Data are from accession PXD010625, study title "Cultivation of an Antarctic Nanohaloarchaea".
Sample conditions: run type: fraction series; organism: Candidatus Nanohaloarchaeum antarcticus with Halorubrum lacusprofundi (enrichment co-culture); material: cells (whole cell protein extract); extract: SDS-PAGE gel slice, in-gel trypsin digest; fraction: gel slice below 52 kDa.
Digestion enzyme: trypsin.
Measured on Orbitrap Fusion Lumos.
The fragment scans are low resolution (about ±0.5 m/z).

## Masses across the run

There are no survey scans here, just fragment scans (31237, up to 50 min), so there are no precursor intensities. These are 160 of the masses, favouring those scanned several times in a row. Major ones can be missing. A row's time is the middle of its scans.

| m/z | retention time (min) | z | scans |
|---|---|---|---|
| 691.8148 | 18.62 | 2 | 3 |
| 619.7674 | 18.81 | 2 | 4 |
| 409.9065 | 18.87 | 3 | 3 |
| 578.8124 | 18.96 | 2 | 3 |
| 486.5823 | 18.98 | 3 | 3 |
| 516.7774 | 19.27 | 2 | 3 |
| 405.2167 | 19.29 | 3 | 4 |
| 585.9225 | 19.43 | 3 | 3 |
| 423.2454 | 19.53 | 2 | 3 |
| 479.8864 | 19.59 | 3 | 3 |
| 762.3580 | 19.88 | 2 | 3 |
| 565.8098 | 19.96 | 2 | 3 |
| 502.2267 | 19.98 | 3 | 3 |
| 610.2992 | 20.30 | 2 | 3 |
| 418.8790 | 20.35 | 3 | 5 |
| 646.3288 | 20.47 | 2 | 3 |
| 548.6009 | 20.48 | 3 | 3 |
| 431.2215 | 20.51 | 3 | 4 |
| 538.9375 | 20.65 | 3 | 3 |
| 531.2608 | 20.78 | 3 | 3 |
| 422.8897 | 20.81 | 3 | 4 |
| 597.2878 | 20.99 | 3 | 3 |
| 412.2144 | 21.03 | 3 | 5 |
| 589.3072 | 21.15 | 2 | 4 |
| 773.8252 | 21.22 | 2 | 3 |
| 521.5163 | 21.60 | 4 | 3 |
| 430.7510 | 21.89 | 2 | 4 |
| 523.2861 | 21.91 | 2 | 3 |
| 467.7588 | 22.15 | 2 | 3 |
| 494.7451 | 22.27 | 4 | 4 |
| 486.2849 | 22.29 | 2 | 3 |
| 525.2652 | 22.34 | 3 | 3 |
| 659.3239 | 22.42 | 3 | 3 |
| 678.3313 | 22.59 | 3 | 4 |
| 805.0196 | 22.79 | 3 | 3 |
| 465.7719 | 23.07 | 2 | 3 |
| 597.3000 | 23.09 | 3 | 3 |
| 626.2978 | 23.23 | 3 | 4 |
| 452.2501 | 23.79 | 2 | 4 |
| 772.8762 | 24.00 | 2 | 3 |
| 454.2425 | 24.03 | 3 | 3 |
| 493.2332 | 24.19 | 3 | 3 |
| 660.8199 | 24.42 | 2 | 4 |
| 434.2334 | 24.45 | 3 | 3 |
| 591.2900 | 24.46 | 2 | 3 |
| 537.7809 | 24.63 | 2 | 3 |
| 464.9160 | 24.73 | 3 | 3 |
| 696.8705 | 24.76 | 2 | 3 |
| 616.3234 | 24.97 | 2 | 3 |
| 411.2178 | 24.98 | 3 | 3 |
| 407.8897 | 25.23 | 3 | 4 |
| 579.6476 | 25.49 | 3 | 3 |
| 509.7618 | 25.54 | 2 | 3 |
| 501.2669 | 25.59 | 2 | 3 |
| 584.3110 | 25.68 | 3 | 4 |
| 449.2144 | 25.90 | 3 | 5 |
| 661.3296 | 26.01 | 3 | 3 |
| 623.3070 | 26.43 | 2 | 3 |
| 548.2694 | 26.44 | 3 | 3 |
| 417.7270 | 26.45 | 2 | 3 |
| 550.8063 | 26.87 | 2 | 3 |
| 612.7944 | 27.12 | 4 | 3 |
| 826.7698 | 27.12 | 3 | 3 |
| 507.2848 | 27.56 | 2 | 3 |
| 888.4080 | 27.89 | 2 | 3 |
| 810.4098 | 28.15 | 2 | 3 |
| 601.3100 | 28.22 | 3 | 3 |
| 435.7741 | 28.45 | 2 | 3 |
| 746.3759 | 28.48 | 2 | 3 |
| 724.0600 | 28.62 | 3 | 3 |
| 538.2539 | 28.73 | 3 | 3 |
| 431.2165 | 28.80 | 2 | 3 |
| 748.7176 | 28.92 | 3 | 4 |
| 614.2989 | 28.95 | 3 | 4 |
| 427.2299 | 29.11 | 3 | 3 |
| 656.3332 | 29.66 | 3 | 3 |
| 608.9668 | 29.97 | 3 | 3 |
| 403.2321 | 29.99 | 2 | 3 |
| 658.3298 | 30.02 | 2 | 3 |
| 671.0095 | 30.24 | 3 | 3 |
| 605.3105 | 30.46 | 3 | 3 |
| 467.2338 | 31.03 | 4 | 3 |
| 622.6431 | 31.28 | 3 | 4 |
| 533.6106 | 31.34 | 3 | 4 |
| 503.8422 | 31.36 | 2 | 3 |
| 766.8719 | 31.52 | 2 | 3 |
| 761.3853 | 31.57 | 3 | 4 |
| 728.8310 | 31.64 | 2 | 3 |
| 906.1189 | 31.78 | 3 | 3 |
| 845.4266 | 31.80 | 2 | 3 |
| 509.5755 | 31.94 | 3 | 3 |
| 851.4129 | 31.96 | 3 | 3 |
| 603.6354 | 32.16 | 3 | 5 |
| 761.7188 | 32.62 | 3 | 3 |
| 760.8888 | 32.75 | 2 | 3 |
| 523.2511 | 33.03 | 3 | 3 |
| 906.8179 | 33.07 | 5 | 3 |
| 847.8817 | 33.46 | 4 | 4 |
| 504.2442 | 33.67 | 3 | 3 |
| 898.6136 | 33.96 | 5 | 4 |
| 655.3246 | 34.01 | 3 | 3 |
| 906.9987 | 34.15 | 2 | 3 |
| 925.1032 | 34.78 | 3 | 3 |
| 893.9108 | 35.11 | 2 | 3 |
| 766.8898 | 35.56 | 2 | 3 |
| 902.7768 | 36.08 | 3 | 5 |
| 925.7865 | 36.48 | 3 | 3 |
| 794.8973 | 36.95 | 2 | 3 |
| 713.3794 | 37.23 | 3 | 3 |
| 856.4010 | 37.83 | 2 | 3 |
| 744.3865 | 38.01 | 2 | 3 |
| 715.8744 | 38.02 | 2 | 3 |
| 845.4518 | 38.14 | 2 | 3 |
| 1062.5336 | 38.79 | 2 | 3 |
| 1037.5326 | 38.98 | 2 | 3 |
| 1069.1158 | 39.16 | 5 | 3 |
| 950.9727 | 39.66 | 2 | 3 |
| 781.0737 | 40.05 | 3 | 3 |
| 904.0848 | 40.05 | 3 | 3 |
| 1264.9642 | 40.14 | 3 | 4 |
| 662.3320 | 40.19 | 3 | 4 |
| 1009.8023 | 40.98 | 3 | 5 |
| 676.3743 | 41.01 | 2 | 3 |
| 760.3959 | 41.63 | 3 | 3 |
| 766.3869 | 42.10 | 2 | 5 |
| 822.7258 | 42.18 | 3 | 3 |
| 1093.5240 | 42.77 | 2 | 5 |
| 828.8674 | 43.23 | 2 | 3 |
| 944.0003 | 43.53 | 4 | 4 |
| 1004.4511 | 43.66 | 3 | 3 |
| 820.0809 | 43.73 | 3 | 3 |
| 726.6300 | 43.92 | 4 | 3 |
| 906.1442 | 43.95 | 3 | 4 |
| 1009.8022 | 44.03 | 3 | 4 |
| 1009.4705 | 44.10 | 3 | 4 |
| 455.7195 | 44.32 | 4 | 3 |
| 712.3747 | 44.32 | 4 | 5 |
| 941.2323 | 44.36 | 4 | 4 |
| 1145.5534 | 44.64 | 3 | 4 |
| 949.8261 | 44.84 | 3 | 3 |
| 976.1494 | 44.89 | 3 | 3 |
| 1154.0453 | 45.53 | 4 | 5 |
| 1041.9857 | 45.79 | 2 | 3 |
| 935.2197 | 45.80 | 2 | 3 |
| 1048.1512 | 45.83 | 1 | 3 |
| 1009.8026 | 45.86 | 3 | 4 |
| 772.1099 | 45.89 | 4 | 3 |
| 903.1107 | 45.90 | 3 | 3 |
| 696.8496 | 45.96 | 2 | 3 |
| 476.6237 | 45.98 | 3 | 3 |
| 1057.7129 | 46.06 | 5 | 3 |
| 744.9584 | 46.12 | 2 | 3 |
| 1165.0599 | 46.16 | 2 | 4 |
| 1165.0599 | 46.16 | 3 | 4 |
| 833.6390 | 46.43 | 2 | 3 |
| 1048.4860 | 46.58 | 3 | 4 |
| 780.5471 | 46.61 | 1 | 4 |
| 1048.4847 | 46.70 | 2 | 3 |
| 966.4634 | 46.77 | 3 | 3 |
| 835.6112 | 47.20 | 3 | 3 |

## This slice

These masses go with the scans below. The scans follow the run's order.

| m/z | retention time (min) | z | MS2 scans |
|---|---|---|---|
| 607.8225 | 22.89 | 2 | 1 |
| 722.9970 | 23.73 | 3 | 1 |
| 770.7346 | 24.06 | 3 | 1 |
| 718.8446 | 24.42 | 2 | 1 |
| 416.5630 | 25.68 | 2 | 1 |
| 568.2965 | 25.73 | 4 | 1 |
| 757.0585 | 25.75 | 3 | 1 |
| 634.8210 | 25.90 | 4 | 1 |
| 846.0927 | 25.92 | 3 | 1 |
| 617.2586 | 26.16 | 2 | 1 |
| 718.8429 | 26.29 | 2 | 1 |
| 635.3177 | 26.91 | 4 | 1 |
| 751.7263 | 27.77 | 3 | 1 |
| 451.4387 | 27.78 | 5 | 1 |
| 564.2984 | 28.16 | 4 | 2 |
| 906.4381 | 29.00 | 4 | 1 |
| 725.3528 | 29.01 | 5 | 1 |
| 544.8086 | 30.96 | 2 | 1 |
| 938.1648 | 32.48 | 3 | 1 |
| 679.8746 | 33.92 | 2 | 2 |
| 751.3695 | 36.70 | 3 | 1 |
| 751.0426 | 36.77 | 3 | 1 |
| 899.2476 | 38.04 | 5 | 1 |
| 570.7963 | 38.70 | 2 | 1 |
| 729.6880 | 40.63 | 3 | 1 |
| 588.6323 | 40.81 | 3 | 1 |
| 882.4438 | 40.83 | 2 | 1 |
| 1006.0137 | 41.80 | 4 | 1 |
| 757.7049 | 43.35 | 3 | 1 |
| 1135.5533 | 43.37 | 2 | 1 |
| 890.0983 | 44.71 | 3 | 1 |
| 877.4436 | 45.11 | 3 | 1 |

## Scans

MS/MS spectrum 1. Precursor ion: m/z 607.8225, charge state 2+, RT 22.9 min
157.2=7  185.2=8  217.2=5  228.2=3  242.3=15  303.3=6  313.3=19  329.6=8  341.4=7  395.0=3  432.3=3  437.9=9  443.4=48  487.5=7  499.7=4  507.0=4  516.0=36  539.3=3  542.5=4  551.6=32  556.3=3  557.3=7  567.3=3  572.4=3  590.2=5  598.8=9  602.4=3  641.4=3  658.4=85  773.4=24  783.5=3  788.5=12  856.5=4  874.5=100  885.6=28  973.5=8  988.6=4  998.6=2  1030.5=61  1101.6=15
Fragment ions:
b2+: 185.2
b3+: 242.3
y2+: 303.3
a4+: 313.3
b4+: 341.4
y3+: 432.3
y7++: 437.9
y8++: 487.5
y9++: 516.0
b6-H2O+: 539.3
y10++: 551.6
b6+: 557.3
p-H2O++: 598.8
y5-NH3+: 641.4
y5+: 658.4
y6+: 773.4
b8+: 783.5
y7-H2O+: 856.5
y7+: 874.5
y8+: 973.5
y9+: 1030.5
y10+: 1101.6
Matches:
#1 LAGVTDPEEKR | 99%

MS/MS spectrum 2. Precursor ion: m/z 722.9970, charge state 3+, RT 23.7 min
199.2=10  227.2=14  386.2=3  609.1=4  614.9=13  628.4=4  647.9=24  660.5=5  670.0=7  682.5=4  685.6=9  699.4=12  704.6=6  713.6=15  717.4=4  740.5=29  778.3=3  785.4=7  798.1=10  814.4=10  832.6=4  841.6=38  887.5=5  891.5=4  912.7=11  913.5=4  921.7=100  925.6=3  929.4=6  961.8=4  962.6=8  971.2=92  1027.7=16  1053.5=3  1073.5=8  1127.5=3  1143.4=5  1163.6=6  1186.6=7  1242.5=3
Fragment ions:
a2+: 199.2
b2+: 227.2
y4+: 386.2
y17+++: 614.9
y7+: 628.4
y18+++: 647.9
y13++: 660.5
y19+++: 685.6
y8+: 699.4
p-H2O+++: 717.4
y14++: 740.5
y15++: 798.1
y9+: 814.4
y16++: 841.6
b16++: 891.5
y17++: 921.7
y10+: 929.4
y18++: 971.2
y19++: 1027.7
a9+: 1073.5
y12+: 1163.6
Matches:
#1 LLVC(+57.02)SDC(+57.02)RPHDDAGNAPGGR | 99%

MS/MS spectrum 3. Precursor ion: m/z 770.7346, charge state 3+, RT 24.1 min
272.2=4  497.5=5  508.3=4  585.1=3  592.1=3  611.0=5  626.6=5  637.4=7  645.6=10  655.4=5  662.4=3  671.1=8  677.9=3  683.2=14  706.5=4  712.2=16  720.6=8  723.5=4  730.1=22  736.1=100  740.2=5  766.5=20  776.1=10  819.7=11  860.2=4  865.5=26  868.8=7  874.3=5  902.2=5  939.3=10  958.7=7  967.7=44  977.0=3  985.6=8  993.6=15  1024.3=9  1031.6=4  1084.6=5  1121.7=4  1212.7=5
Fragment ions:
y8++: 497.5
y4+: 508.3
y10++: 611.0
y5+: 637.4
y19-H2O+++: 712.2
y6+: 766.5
y13++: 776.1
y14++: 819.7
y7+: 865.5
b17++: 902.2
y8+: 993.6
y9+: 1121.7
Matches:
#1 ASLGGM(+57.02)VSSKDVQKVEEVHPR | 35%
#2 (+57.02)-ASLGGMVSSKDVQKVEEVHPR | 30%

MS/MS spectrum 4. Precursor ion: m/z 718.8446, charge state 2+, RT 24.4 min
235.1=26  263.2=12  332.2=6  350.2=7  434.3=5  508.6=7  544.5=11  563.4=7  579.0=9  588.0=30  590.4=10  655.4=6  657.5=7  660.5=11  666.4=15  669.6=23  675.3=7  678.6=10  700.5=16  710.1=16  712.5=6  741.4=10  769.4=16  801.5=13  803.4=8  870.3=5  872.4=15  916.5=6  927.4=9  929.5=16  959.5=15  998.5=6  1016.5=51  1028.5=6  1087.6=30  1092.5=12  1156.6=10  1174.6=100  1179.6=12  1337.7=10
Fragment ions:
a2+: 235.1
b2+: 263.2
b3-H2O+: 332.2
b3+: 350.2
y3+: 434.3
y10++: 544.5
y4+: 563.4
y11-H2O++: 579.0
y11++: 588.0
y12-H2O++: 660.5
y12++: 669.6
y5+: 700.5
p-H2O++: 710.1
y6+: 801.5
y7+: 872.4
y8+: 959.5
y9-H2O+: 998.5
y9+: 1016.5
y10+: 1087.6
y11-H2O+: 1156.6
y11+: 1174.6
y12+: 1337.7
Matches:
#1 VYSAGSATHEWTK | 99%

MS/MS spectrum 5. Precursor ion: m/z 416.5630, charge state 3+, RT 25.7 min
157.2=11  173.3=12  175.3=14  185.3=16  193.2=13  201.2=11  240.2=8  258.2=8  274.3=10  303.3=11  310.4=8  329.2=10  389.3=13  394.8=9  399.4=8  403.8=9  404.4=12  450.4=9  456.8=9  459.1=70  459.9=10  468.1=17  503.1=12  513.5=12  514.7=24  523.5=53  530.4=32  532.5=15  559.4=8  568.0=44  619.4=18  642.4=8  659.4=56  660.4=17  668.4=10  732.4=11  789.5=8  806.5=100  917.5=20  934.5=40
Fragment ions:
a2+: 157.2
y1+: 175.3
b2+: 185.3
y2+: 303.3
y6-H2O++: 394.8
y6++: 403.8
y7++: 468.1
y8-H2O++: 523.5
y4+: 530.4
y8++: 532.5
y9++: 568.0
y5-NH3+: 642.4
y5+: 659.4
y5+ 13C: 660.4
y6-NH3+: 789.5
y6+: 806.5
y7-NH3+ or a8+: 917.5
y7+: 934.5
Matches:
#1 IAEQFENIKR | 99%

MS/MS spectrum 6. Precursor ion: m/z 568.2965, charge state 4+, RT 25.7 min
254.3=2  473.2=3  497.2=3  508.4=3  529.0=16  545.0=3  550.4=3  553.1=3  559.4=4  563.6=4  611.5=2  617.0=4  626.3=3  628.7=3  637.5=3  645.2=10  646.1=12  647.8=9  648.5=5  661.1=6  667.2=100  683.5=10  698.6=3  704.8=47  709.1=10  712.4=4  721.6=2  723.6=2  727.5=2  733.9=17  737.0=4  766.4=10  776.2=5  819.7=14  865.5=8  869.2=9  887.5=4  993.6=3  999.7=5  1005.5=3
Fragment ions:
y4+: 508.4
y5+: 637.5
y17+++: 647.8
y19+++: 704.8
y20+++: 733.9
y6+: 766.4
y13++: 776.2
y14++: 819.7
y7+: 865.5
y15++: 869.2
y8+: 993.6
Matches:
#1 ASLGGM(+15.99)VSSKDVQKVEEVHPR picked at isotope +1 | 99%

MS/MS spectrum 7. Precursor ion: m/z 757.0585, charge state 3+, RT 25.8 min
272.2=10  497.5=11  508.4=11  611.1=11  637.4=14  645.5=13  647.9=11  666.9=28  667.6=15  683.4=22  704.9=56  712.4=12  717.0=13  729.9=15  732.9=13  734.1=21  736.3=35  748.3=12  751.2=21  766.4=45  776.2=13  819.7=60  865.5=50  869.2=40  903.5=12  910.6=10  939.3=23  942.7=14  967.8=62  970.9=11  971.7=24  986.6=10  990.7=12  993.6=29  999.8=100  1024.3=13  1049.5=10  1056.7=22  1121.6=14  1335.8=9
Fragment ions:
y2+ or b3+: 272.2
y8++: 497.5
y4+: 508.4
y10++: 611.1
y5+: 637.4
y17+++: 647.9
y18+++ or b19+++: 666.9
y12++: 732.9
y6-H2O+: 748.3
p-H2O+++: 751.2
y6+: 766.4
y13++: 776.2
y14++: 819.7
y7+: 865.5
y15++: 869.2
y16++: 942.7
y17++: 970.9
b19-H2O++ or y18-H2O++: 990.7
y8+: 993.6
y18++ or b19++: 999.8
b11+: 1049.5
y9+: 1121.6
y11+: 1335.8
Matches:
#1 ASLGGM(+15.99)VSSKDVQKVEEVHPR | 99%

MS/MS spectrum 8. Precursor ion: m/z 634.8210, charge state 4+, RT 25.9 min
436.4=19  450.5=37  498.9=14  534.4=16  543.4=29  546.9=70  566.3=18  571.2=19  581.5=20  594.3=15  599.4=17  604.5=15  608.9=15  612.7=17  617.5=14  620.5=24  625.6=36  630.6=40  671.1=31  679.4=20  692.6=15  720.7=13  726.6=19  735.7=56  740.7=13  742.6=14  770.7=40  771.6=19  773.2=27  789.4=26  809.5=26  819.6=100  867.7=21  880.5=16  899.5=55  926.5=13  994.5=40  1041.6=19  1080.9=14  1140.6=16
Fragment ions:
b8++: 450.5
b9++: 498.9
b10++: 534.4
y16+++: 546.9
b5+: 599.4
y6+: 604.5
y18+++: 608.9
y12++: 620.5
p-H2O++++: 630.6
y13++: 671.1
y20+++: 692.6
y14-H2O++: 726.6
y14++: 735.7
y15++: 770.7
y8+: 789.4
y16++: 819.6
b8+: 899.5
y9+: 926.5
y10+: 1041.6
b21++: 1080.9
y11+: 1140.6
Matches:
#1 GYIKHNGEPAETVVDHGQGVAVMK | 99%

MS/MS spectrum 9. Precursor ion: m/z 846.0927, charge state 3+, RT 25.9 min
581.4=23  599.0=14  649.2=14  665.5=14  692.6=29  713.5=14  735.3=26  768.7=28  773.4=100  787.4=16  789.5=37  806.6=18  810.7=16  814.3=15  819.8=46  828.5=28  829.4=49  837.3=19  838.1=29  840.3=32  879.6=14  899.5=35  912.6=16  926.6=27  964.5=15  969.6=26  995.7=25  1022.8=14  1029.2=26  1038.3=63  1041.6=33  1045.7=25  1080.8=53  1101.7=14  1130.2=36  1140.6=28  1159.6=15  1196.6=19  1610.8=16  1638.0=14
The same neutral mass as scan 8, in a different charge state and at about the same time. Recurring here: that scan's b8+, b21++, y8+, y9+, y10+, y11+, y16++ and y20+++.
Fragment ions:
b5-H2O+: 581.4
b11++: 599.0
b12++: 649.2
y20+++: 692.6
b6+: 713.5
y21+++ or y14++: 735.3
y8+: 789.5
y16-H2O++: 810.7
y16++: 819.8
p-H2O+++: 840.3
b8+: 899.5
y18++: 912.6
y9+: 926.6
y19++: 969.6
b19++: 995.7
y20-H2O++: 1029.2
y20++: 1038.3
y10+: 1041.6
b21++: 1080.8
b22++: 1130.2
y11+: 1140.6
b11+: 1196.6
b15+: 1610.8
y16+: 1638.0
Matches:
#1 GYIKHNGEPAETVVDHGQGVAVMK | 99%

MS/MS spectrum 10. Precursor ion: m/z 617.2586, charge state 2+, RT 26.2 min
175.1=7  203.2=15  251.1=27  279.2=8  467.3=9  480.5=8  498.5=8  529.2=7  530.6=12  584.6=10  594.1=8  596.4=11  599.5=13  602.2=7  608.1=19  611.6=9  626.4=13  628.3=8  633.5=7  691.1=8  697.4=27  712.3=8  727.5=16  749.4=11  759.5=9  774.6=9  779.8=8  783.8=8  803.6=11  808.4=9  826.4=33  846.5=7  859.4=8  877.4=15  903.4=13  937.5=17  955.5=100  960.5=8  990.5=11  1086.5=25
Fragment ions:
y1+: 175.1
a2+: 251.1
b2+: 279.2
y3+: 467.3
y4+: 596.4
y5+: 697.4
b6-H2O+: 749.4
y6-H2O+: 808.4
y6+: 826.4
y7-H2O+: 937.5
y7+: 955.5
y8+: 1086.5
Matches:
#1 FMEETEYER | 99%

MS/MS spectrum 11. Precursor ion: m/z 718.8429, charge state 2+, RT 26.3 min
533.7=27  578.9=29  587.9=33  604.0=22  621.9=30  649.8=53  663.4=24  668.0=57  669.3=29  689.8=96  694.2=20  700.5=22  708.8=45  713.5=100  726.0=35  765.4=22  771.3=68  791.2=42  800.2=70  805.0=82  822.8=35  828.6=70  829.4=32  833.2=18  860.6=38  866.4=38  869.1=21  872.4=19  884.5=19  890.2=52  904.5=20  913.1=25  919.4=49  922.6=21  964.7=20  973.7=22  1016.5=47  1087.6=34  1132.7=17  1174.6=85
Same precursor as scan 4, but 2 min later. Shared peaks include that scan's y5+, y7+, y9+, y10+, y11+, y11++ and y12++.
Fragment ions:
y11-H2O++: 578.9
y11++: 587.9
y12++: 669.3
y5+: 700.5
y7+: 872.4
y9+: 1016.5
y10+: 1087.6
y11+: 1174.6
Matches:
#1 VYSAGSATHEWTK | 90%

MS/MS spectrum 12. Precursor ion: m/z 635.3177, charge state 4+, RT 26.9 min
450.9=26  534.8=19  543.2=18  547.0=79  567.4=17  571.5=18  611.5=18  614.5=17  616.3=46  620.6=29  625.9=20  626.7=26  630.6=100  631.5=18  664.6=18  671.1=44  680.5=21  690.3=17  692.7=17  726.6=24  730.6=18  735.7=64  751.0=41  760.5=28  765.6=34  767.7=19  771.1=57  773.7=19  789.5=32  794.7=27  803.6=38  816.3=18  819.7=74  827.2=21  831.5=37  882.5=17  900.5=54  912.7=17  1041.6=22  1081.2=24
Fragment ions:
b8++: 450.9
b10++: 534.8
y16+++: 547.0
y12-H2O++: 611.5
y12++: 620.6
p-H2O++++: 630.6
b19+++: 664.6
y13++: 671.1
y14++ or y21+++: 735.7
y15++: 771.1
y8+: 789.5
y16++: 819.7
b8-H2O+: 882.5
b8+: 900.5
y18++: 912.7
y10+: 1041.6
b21++: 1081.2
Matches:
#1 GYIKHN(+0.98)GEPAETVVDHGQGVAVMK picked at isotope +1 | 80%

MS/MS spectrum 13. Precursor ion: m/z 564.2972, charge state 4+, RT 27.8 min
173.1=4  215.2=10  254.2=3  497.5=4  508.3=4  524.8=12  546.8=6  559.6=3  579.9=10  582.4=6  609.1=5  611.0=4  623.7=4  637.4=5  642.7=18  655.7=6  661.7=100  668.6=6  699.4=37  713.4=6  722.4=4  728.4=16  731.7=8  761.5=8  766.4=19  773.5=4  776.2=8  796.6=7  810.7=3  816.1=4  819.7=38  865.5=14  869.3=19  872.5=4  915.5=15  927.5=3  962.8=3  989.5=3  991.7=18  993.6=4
Fragment ions:
y8++: 497.5
y4+: 508.3
y14+++: 546.8
p-H2O++++: 559.6
y15+++: 579.9
y10++: 611.0
y5+: 637.4
y17+++: 642.7
y18+++ or b19+++: 661.7
y11++: 668.6
y19+++: 699.4
y20+++: 728.4
y6+: 766.4
y13++: 776.2
y14++: 819.7
y7+: 865.5
y15++: 869.3
y18++ or b19++: 991.7
y8+: 993.6
Matches:
#1 ASLGGMVSSKDVQKVEEVHPR picked at isotope +1 | 99%

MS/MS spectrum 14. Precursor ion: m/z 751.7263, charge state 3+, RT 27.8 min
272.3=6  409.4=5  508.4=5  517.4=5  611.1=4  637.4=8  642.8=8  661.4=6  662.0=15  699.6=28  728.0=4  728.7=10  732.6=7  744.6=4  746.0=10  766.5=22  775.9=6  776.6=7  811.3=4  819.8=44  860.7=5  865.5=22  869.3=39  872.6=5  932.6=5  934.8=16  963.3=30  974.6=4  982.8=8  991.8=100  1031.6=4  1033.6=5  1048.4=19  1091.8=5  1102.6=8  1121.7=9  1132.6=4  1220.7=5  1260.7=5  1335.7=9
Compared with scan 7, this peptide measures about 16.00 Da lighter. Shared peaks include scan 7's y7+, y9+, y10++, y11+, y12++, y13++, y14++ and y15++. Moved by the same mass, divided by the ion's charge: that scan's b11+ to 1033.6, y16++ to 934.8, y17++ to 963.3, y17+++ to 642.8.
Fragment ions:
y3+: 409.4
y4+: 508.4
y10++: 611.1
y5+: 637.4
y17+++: 642.8
y12++: 732.6
b15++: 744.6
p-H2O+++: 746.0
y6+: 766.5
y13++: 775.9
y14++: 819.8
y7+: 865.5
y15++: 869.3
y16++: 934.8
y17++: 963.3
b19-H2O++ or y18-H2O++: 982.8
y18++ or b19++: 991.8
b11+: 1033.6
y19++: 1048.4
y20++: 1091.8
y9+: 1121.7
b12+: 1132.6
y10+: 1220.7
b13+: 1260.7
y11+: 1335.7
Matches:
#1 ASLGGMVSSKDVQKVEEVHPR | 99%

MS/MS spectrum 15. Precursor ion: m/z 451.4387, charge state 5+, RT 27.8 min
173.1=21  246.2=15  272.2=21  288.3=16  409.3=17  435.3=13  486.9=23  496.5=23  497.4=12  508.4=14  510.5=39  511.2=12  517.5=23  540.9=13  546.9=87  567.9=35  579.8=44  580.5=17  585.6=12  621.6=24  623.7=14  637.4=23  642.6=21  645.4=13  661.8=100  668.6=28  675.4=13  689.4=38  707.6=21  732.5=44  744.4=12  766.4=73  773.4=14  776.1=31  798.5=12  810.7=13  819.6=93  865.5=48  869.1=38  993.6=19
The same neutral mass as scan 14, in a different charge state and at about the same time. Shared peaks include scan 14's y5+, y6+, y7+, y12++, y13++, y14++, y15++ and y17+++.
Fragment ions:
y2+ or b3+: 272.2
y3+: 409.3
y4+: 508.4
b11++: 517.5
y14+++: 546.9
y15+++: 579.8
y16+++: 623.7
y5+: 637.4
y17+++: 642.6
y18+++ or b19+++: 661.8
y11++: 668.6
a8+: 675.4
y12++: 732.5
b15++: 744.4
y6+: 766.4
y13++: 776.1
y14-H2O++: 810.7
y14++: 819.6
y7+: 865.5
y15++: 869.1
y8+: 993.6
Matches:
#1 ASLGGMVSSKDVQKVEEVHPR | 99%

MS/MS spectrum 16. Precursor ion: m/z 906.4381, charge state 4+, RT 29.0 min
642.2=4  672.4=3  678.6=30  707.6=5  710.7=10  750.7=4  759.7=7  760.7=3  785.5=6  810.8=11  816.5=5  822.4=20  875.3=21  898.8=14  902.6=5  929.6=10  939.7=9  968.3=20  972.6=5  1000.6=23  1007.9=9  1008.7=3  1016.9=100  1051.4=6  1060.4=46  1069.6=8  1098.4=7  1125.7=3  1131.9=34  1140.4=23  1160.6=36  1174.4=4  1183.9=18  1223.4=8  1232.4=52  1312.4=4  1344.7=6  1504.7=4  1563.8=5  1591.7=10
Fragment ions:
y13++: 710.7
y8+: 785.5
y15++: 810.8
b8+: 816.5
y24+++ or y16++: 875.3
y25+++: 898.8
b9+: 929.6
y17++: 939.7
y18++: 968.3
a10+: 972.6
b10+: 1000.6
y19-H2O++: 1007.9
y19++: 1016.9
y20-H2O++: 1051.4
y20++: 1060.4
y32+++: 1131.9
y21++: 1140.4
b11+: 1160.6
y22++: 1183.9
y23-H2O++: 1223.4
y23++: 1232.4
y24++: 1312.4
b13+: 1344.7
b14+: 1504.7
a15+: 1563.8
b15+: 1591.7
Matches:
#1 TETGDRVGLAC(+57.02)PSC(+57.02)SPGEETVHEVLRPGGQATVR | 99%

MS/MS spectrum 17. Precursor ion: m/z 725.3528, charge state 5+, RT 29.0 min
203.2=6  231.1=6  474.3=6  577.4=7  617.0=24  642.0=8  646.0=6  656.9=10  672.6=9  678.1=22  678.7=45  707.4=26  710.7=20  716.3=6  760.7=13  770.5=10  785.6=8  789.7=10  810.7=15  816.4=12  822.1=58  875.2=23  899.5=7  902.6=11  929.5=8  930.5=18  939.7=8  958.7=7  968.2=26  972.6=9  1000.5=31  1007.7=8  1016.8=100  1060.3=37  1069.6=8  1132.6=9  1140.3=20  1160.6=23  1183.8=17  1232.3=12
Same neutral mass as scan 16, in a different charge state and at about the same time. The peaks in common include scan 16's y15++, y17++, y18++, y19++, y20++, y21++, y22++ and y23++.
Fragment ions:
a2+: 203.2
b2+: 231.1
y11++: 577.4
y12++: 642.0
y18+++: 646.0
y19+++: 678.1
y20+++: 707.4
y13++: 710.7
y21+++: 760.7
y8+: 785.6
y22+++: 789.7
y15++: 810.7
b8+: 816.4
y23+++: 822.1
y16++ or y24+++: 875.2
b9+: 929.5
y17-H2O++ or y26-H2O+++: 930.5
y17++: 939.7
y18++: 968.2
a10+: 972.6
b10+: 1000.5
y19-H2O++: 1007.7
y19++: 1016.8
y20++: 1060.3
a11+: 1132.6
y21++: 1140.3
b11+: 1160.6
y22++: 1183.8
y23++: 1232.3
Matches:
#1 TETGDRVGLAC(+57.02)PSC(+57.02)SPGEETVHEVLRPGGQATVR | 99%

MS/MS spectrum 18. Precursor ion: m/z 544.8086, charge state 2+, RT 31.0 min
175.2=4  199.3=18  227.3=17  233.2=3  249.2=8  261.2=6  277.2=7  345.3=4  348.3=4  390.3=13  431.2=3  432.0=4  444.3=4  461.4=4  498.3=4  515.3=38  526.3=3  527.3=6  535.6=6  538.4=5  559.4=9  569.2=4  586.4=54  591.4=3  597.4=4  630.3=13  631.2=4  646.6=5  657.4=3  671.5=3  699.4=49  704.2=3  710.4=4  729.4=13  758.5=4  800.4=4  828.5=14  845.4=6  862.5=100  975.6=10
Fragment ions:
y1+: 175.2
a2+: 199.3
b2+: 227.3
b3+: 390.3
y7++: 432.0
y4-NH3+: 498.3
y4+: 515.3
y5+: 586.4
b6+: 671.5
y6+: 699.4
y7-NH3+: 845.4
y7+: 862.5
y8+: 975.6
Matches:
#1 LLYLAPNER | 99%

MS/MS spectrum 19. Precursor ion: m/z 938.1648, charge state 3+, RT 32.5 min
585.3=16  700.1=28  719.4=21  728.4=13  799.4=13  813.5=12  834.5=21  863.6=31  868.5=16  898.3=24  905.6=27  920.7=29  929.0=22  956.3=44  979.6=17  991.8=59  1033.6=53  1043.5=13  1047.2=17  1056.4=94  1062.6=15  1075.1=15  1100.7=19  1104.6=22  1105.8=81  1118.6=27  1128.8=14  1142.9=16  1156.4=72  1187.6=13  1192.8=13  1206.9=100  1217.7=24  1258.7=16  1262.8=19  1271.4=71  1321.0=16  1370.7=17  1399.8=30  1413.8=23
Fragment ions:
b6-H2O+: 585.3
y7+: 719.4
b8-H2O+: 813.5
y8+: 834.5
y18++: 863.6
y9+: 905.6
y19++: 920.7
y20++: 956.3
y21++: 991.8
y11+: 1033.6
y22++: 1056.4
y12+: 1104.6
y23++: 1105.8
y24++: 1156.4
y25++: 1206.9
y13+: 1217.7
y26++: 1271.4
y27++: 1321.0
b14+: 1399.8
y15+: 1413.8
Matches:
#1 TAVETTVEAANGRVPVIAGAADTTVSGVR | 99%

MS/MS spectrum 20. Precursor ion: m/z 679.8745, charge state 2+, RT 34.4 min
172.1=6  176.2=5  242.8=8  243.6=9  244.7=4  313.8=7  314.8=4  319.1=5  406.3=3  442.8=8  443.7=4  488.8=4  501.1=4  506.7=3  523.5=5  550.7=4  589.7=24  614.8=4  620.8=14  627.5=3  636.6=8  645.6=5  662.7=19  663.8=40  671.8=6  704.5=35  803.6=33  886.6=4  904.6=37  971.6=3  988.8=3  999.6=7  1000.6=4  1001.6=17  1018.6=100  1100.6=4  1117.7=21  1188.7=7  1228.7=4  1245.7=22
Fragment ions:
a7+: 627.5
y6+: 704.5
y7+: 803.6
y8-H2O+: 886.6
y8+: 904.6
y9-NH3+: 1001.6
y9+: 1018.6
y10-NH3+: 1100.6
y10+: 1117.7
y11+: 1188.7
y12-NH3+: 1228.7
y12+: 1245.7
Matches:
#1 IGAVNTVDFGPLR | 99%

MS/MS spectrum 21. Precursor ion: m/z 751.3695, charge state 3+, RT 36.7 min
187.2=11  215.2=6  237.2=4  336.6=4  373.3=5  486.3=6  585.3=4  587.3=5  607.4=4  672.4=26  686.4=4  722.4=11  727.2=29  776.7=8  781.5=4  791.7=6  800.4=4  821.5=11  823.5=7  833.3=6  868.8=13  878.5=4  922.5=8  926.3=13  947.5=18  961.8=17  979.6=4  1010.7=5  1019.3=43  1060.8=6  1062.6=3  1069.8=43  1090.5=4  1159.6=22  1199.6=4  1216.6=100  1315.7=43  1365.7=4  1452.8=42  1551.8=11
Fragment ions:
a2+: 187.2
b2+: 215.2
a4+: 373.3
b6+: 587.3
y5+ or a7+: 672.4
y12++: 727.2
y13++: 776.7
y6+: 800.4
y14++: 833.3
y15++: 868.8
y16++: 926.3
y7+: 947.5
y17++: 961.8
y18++: 1019.3
y19-H2O++: 1060.8
y8+: 1062.6
y19++: 1069.8
y9+: 1159.6
y10-NH3+: 1199.6
y10+: 1216.6
y11+: 1315.7
y12+: 1452.8
y13+: 1551.8
Matches:
#1 ITDADALVHVGPDFQPWVDR picked at isotope +1 | 90%

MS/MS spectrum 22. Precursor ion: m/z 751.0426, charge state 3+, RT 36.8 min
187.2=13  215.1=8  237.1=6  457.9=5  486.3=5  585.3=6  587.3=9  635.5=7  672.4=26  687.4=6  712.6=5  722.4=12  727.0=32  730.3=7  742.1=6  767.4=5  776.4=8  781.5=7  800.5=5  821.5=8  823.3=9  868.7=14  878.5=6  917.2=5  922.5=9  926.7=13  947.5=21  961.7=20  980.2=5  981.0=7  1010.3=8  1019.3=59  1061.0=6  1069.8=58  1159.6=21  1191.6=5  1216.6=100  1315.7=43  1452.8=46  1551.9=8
Fragment ions:
a2+: 187.2
b2+: 215.1
b6+: 587.3
y5+: 672.4
y12++: 727.0
y13-H2O++: 767.4
y13++: 776.4
y6+: 800.5
y15++: 868.7
y16-H2O++: 917.2
y7+: 947.5
y17++: 961.7
y18-H2O++: 1010.3
y18++: 1019.3
y19++: 1069.8
y9+: 1159.6
y10+: 1216.6
y11+: 1315.7
y12+: 1452.8
y13+: 1551.9
Matches:
#1 ITDADALVHVGPDFQPWVDR | 99%

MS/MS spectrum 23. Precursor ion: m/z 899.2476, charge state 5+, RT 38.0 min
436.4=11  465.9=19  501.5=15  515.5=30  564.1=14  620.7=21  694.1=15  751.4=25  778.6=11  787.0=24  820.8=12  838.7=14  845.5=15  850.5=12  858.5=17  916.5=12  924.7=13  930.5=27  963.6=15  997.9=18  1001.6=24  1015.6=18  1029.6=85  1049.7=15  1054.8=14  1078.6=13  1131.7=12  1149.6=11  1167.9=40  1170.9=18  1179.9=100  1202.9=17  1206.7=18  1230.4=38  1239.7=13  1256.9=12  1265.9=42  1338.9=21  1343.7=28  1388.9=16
Fragment ions:
y4+: 436.4
b9++: 465.9
b10++: 515.5
b11++: 564.1
b12++: 620.7
b13++: 694.1
y6+: 751.4
y21+++: 820.8
a8+: 845.5
y7+: 850.5
b9+: 930.5
y8+: 963.6
a10+: 1001.6
b10+: 1029.6
y18++: 1049.7
y9+: 1078.6
y10+: 1149.6
y20++: 1179.9
y11+: 1206.7
y21++: 1230.4
b12+: 1239.7
y22-H2O++: 1256.9
y22++: 1265.9
y12+: 1343.7
Matches:
#1 IADIAHDHGVPLFVDNTFATPYLC(+57.02)RPLDHGADLVWESTTK | 90%

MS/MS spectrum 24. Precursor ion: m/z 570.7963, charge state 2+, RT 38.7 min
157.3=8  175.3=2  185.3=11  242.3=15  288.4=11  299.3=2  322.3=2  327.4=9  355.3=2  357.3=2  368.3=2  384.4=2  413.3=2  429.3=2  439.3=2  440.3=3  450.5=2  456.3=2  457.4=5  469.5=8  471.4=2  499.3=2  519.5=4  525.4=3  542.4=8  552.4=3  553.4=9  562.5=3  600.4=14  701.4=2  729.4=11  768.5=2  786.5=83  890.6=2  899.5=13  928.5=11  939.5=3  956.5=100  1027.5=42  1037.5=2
Fragment ions:
a2+ or y1-H2O+: 157.3
y1+: 175.3
b2+: 185.3
b3+: 242.3
y2+: 322.3
a4+: 327.4
b4+: 355.3
a5+: 384.4
y7++: 450.5
y3+: 469.5
y4+: 600.4
y5+: 729.4
y6-H2O+: 768.5
y6+: 786.5
y7+: 899.5
y8-NH3+: 939.5
y8+: 956.5
y9+: 1027.5
Matches:
#1 LAGLGEMFFR | 99%

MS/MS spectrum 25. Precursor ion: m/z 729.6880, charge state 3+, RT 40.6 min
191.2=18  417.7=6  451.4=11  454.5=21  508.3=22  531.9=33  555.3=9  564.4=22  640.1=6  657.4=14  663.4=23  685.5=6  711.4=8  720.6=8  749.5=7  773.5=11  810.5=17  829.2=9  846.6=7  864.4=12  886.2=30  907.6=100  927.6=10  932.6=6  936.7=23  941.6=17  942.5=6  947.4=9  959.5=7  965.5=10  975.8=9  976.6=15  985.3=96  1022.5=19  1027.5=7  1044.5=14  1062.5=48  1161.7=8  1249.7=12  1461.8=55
Fragment ions:
a2+: 191.2
y3+: 451.4
y7++: 454.5
y4+: 564.4
y17+++: 657.4
y5+: 663.4
y6+: 810.5
y15++: 886.2
y7+: 907.6
y16-H2O++: 927.6
y16++: 936.7
y17++: 985.3
y8+: 1022.5
y10+: 1249.7
y12+: 1461.8
Matches:
#1 AFPTN(+0.98)GHPDNLDPFVLFER | 90%

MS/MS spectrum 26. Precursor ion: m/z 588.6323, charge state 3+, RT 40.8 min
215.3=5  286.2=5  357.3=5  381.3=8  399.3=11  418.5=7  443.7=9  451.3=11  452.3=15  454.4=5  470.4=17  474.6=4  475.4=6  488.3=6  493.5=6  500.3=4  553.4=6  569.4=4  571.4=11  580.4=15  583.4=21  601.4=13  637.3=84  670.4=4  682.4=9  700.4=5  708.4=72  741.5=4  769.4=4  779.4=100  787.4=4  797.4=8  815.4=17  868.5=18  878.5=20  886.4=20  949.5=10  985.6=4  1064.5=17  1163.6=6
Fragment ions:
y2-H2O+: 286.2
b8-H2O++ or b4-H2O+: 399.3
b9++: 443.7
y3+: 451.3
b5-H2O+: 470.4
y9++: 475.4
b5+: 488.3
b10++: 493.5
y4+: 580.4
b6-H2O+: 583.4
b6+: 601.4
y5+: 637.3
b7-H2O+: 682.4
b7+: 700.4
y6+: 708.4
y7+: 779.4
b8-H2O+: 797.4
b8+: 815.4
b9-H2O+: 868.5
y8+: 878.5
b9+: 886.4
y9+: 949.5
b10+: 985.6
y10+: 1064.5
y11+: 1163.6
Matches:
#1 ESVTAIVDAVAAGEFER | 99%

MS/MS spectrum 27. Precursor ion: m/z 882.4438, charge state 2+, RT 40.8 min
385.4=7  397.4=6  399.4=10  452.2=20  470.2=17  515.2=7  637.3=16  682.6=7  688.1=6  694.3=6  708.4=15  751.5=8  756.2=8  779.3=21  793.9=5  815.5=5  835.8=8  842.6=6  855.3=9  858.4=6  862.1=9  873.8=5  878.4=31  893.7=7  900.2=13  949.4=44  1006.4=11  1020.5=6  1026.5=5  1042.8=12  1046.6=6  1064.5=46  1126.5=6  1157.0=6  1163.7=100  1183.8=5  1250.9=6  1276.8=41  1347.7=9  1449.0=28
The same neutral mass as scan 26, in a different charge state and at about the same time. The peaks in common include scan 26's b8+, y5+, y6+, y7+, y8+, y9+, y10+ and y11+.
Fragment ions:
b4-H2O+: 399.4
b5-H2O+: 470.2
y5+: 637.3
b7-H2O+: 682.6
y6+: 708.4
y7+: 779.3
b8+: 815.5
a9+: 858.4
y8+: 878.4
y9+: 949.4
y10-H2O+: 1046.6
y10+: 1064.5
y11+: 1163.7
y12+: 1276.8
y13+: 1347.7
y14+: 1449.0
Matches:
#1 ESVTAIVDAVAAGEFER | 99%

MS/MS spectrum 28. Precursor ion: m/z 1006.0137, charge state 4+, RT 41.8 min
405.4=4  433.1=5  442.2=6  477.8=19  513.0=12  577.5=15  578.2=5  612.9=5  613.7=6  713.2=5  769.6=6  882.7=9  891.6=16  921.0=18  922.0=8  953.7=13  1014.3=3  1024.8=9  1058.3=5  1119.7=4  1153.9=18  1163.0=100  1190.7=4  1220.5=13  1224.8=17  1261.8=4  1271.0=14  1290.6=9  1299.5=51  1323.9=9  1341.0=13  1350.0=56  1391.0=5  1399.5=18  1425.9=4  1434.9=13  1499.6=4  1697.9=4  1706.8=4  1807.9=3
Fragment ions:
y3+: 405.4
b8++: 442.2
b9++: 477.8
b10++: 513.0
b11++: 577.5
b12++: 612.9
b14++: 713.2
b7+: 769.6
b8+: 882.7
y8+: 891.6
b26+++ or y16++: 921.0
b9+: 953.7
y18++: 1014.3
b10+: 1024.8
y10+: 1119.7
b11+ or y21-H2O++: 1153.9
y21++: 1163.0
y11+: 1190.7
y22++: 1220.5
b12+: 1224.8
y12+: 1261.8
y23++: 1271.0
y24++: 1299.5
b13+: 1323.9
y25-H2O++: 1341.0
y25++: 1350.0
y26++: 1399.5
y27-H2O++: 1425.9
y27++: 1434.9
b17+: 1697.9
Matches:
#1 LRPTVTTLAAEAVTGTDPLSADFREFAALDGNTVDVMR | 90%

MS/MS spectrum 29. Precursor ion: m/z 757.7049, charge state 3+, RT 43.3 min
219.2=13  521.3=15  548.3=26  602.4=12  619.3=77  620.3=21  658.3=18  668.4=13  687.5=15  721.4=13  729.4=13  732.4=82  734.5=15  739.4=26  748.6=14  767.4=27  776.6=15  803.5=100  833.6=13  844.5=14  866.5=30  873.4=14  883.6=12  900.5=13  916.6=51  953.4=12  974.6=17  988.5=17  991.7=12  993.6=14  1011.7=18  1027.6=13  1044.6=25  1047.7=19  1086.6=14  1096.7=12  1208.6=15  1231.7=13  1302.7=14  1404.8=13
Fragment ions:
a2+: 219.2
y4+: 548.3
y5+: 619.3
y6+: 732.4
b13++: 734.5
b6+: 767.4
y7+: 803.5
b7+: 866.5
y8+: 916.6
b8+: 953.4
y9-NH3+: 1027.6
y9+: 1044.6
b11-H2O+: 1208.6
y13+: 1404.8
Matches:
#1 FVDEEFVSDGTQLAIAEMLR picked at isotope +1 | 99%

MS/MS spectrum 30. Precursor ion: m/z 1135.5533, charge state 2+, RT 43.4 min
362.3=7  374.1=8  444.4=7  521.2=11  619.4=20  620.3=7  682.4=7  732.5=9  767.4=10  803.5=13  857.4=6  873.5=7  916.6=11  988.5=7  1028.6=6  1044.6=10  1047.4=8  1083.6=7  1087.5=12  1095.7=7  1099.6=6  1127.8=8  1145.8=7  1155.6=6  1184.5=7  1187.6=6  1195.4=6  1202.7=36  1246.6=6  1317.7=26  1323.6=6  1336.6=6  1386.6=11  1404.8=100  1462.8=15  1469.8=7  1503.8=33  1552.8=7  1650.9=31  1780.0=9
Fragment ions:
b3+: 362.3
y5+: 619.4
b5+: 620.3
y6+: 732.5
b6+: 767.4
y7+: 803.5
y8+: 916.6
y9+: 1044.6
y10+: 1145.8
y11+: 1202.7
y12+: 1317.7
b12-H2O+: 1336.6
y13+: 1404.8
y14+: 1503.8
y15+: 1650.9
y16+: 1780.0
Matches:
#1 FVDEEFVSDGTQLAIAEMLR | 99%

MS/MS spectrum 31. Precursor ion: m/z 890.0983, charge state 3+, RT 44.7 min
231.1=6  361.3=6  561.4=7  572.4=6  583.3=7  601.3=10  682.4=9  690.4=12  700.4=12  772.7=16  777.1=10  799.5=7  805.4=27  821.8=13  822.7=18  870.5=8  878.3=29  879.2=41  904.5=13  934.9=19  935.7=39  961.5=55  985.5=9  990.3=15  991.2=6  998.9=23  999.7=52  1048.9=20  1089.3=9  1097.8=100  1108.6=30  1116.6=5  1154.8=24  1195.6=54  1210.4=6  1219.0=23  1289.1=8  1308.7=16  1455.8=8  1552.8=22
Fragment ions:
y3+: 361.3
y5+: 561.4
b6-H2O+: 583.3
b6+: 601.3
b7-H2O+: 682.4
y6+: 690.4
b7+: 700.4
y14++: 777.1
b8+: 799.5
y7+: 805.4
b9+: 870.5
y8+: 904.5
y17++: 935.7
y9+: 961.5
b10+: 985.5
b19++: 990.3
y10+: 1108.6
b11+: 1116.6
b22++: 1154.8
y11+: 1195.6
y12+: 1308.7
y13+: 1455.8
y14+: 1552.8
Matches:
#1 ATEDALVVADMPFLSFGVDEAESVR | 99%

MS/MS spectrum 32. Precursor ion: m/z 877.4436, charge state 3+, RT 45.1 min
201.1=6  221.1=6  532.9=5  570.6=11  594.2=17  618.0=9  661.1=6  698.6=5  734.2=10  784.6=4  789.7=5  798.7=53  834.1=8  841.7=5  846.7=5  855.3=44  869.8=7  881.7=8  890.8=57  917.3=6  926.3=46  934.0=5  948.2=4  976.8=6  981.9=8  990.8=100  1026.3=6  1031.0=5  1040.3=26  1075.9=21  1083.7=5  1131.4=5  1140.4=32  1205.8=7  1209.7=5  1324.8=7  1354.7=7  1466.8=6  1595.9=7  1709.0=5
Fragment ions:
y2+: 221.1
b15+++: 532.9
b16+++: 570.6
b17+++: 594.2
b18+++: 618.0
b19+++: 661.1
b13++: 698.6
b14++: 734.2
b15++: 798.7
b16++: 855.3
b17-H2O++: 881.7
b17++: 890.8
b18++: 926.3
b19-H2O++: 981.9
b19++: 990.8
b20-H2O++: 1031.0
b20++: 1040.3
b21++: 1075.9
b22++: 1140.4
b23++: 1205.8
b11+: 1209.7
b12+: 1324.8
b14+: 1466.8
b15+: 1595.9
b16+: 1709.0
Matches:
#1 LKLGDERLNGLDAAELAAEVAEMMA | 99%

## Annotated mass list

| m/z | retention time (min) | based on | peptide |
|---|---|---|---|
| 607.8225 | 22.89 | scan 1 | LAGVTDPEEKR |
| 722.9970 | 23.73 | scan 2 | LLVC(+57.02)SDC(+57.02)RPHDDAGNAPGGR |
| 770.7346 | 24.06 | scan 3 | ASLGGM(+57.02)VSSKDVQKVEEVHPR (only a guess) |
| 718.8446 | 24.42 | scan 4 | VYSAGSATHEWTK |
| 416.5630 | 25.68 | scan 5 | IAEQFENIKR |
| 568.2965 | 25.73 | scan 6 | ASLGGM(+15.99)VSSKDVQKVEEVHPR picked at isotope +1 |
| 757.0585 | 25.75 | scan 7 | ASLGGM(+15.99)VSSKDVQKVEEVHPR |
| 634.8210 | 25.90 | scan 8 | GYIKHNGEPAETVVDHGQGVAVMK |
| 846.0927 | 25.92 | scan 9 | GYIKHNGEPAETVVDHGQGVAVMK |
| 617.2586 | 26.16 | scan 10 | FMEETEYER |
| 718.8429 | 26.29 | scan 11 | VYSAGSATHEWTK |
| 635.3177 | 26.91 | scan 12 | GYIKHN(+0.98)GEPAETVVDHGQGVAVMK picked at isotope +1 (uncertain) |
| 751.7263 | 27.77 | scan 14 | ASLGGMVSSKDVQKVEEVHPR |
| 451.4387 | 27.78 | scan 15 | ASLGGMVSSKDVQKVEEVHPR |
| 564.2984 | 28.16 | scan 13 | ASLGGMVSSKDVQKVEEVHPR picked at isotope +1 |
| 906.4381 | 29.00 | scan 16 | TETGDRVGLAC(+57.02)PSC(+57.02)SPGEETVHEVLRPGGQATVR |
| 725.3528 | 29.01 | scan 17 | TETGDRVGLAC(+57.02)PSC(+57.02)SPGEETVHEVLRPGGQATVR |
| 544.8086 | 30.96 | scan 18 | LLYLAPNER |
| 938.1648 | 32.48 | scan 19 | TAVETTVEAANGRVPVIAGAADTTVSGVR |
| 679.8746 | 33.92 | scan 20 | IGAVNTVDFGPLR |
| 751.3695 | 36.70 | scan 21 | ITDADALVHVGPDFQPWVDR picked at isotope +1 |
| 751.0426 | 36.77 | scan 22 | ITDADALVHVGPDFQPWVDR |
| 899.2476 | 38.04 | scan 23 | IADIAHDHGVPLFVDNTFATPYLC(+57.02)RPLDHGADLVWESTTK |
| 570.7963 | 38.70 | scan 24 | LAGLGEMFFR |
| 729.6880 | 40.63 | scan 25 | AFPTN(+0.98)GHPDNLDPFVLFER |
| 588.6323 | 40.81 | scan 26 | ESVTAIVDAVAAGEFER |
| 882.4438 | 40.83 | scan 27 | ESVTAIVDAVAAGEFER |
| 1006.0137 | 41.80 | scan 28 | LRPTVTTLAAEAVTGTDPLSADFREFAALDGNTVDVMR |
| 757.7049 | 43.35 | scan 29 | FVDEEFVSDGTQLAIAEMLR picked at isotope +1 |
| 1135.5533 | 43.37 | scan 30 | FVDEEFVSDGTQLAIAEMLR |
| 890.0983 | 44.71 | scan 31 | ATEDALVVADMPFLSFGVDEAESVR |
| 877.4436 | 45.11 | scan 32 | LKLGDERLNGLDAAELAAEVAEMMA |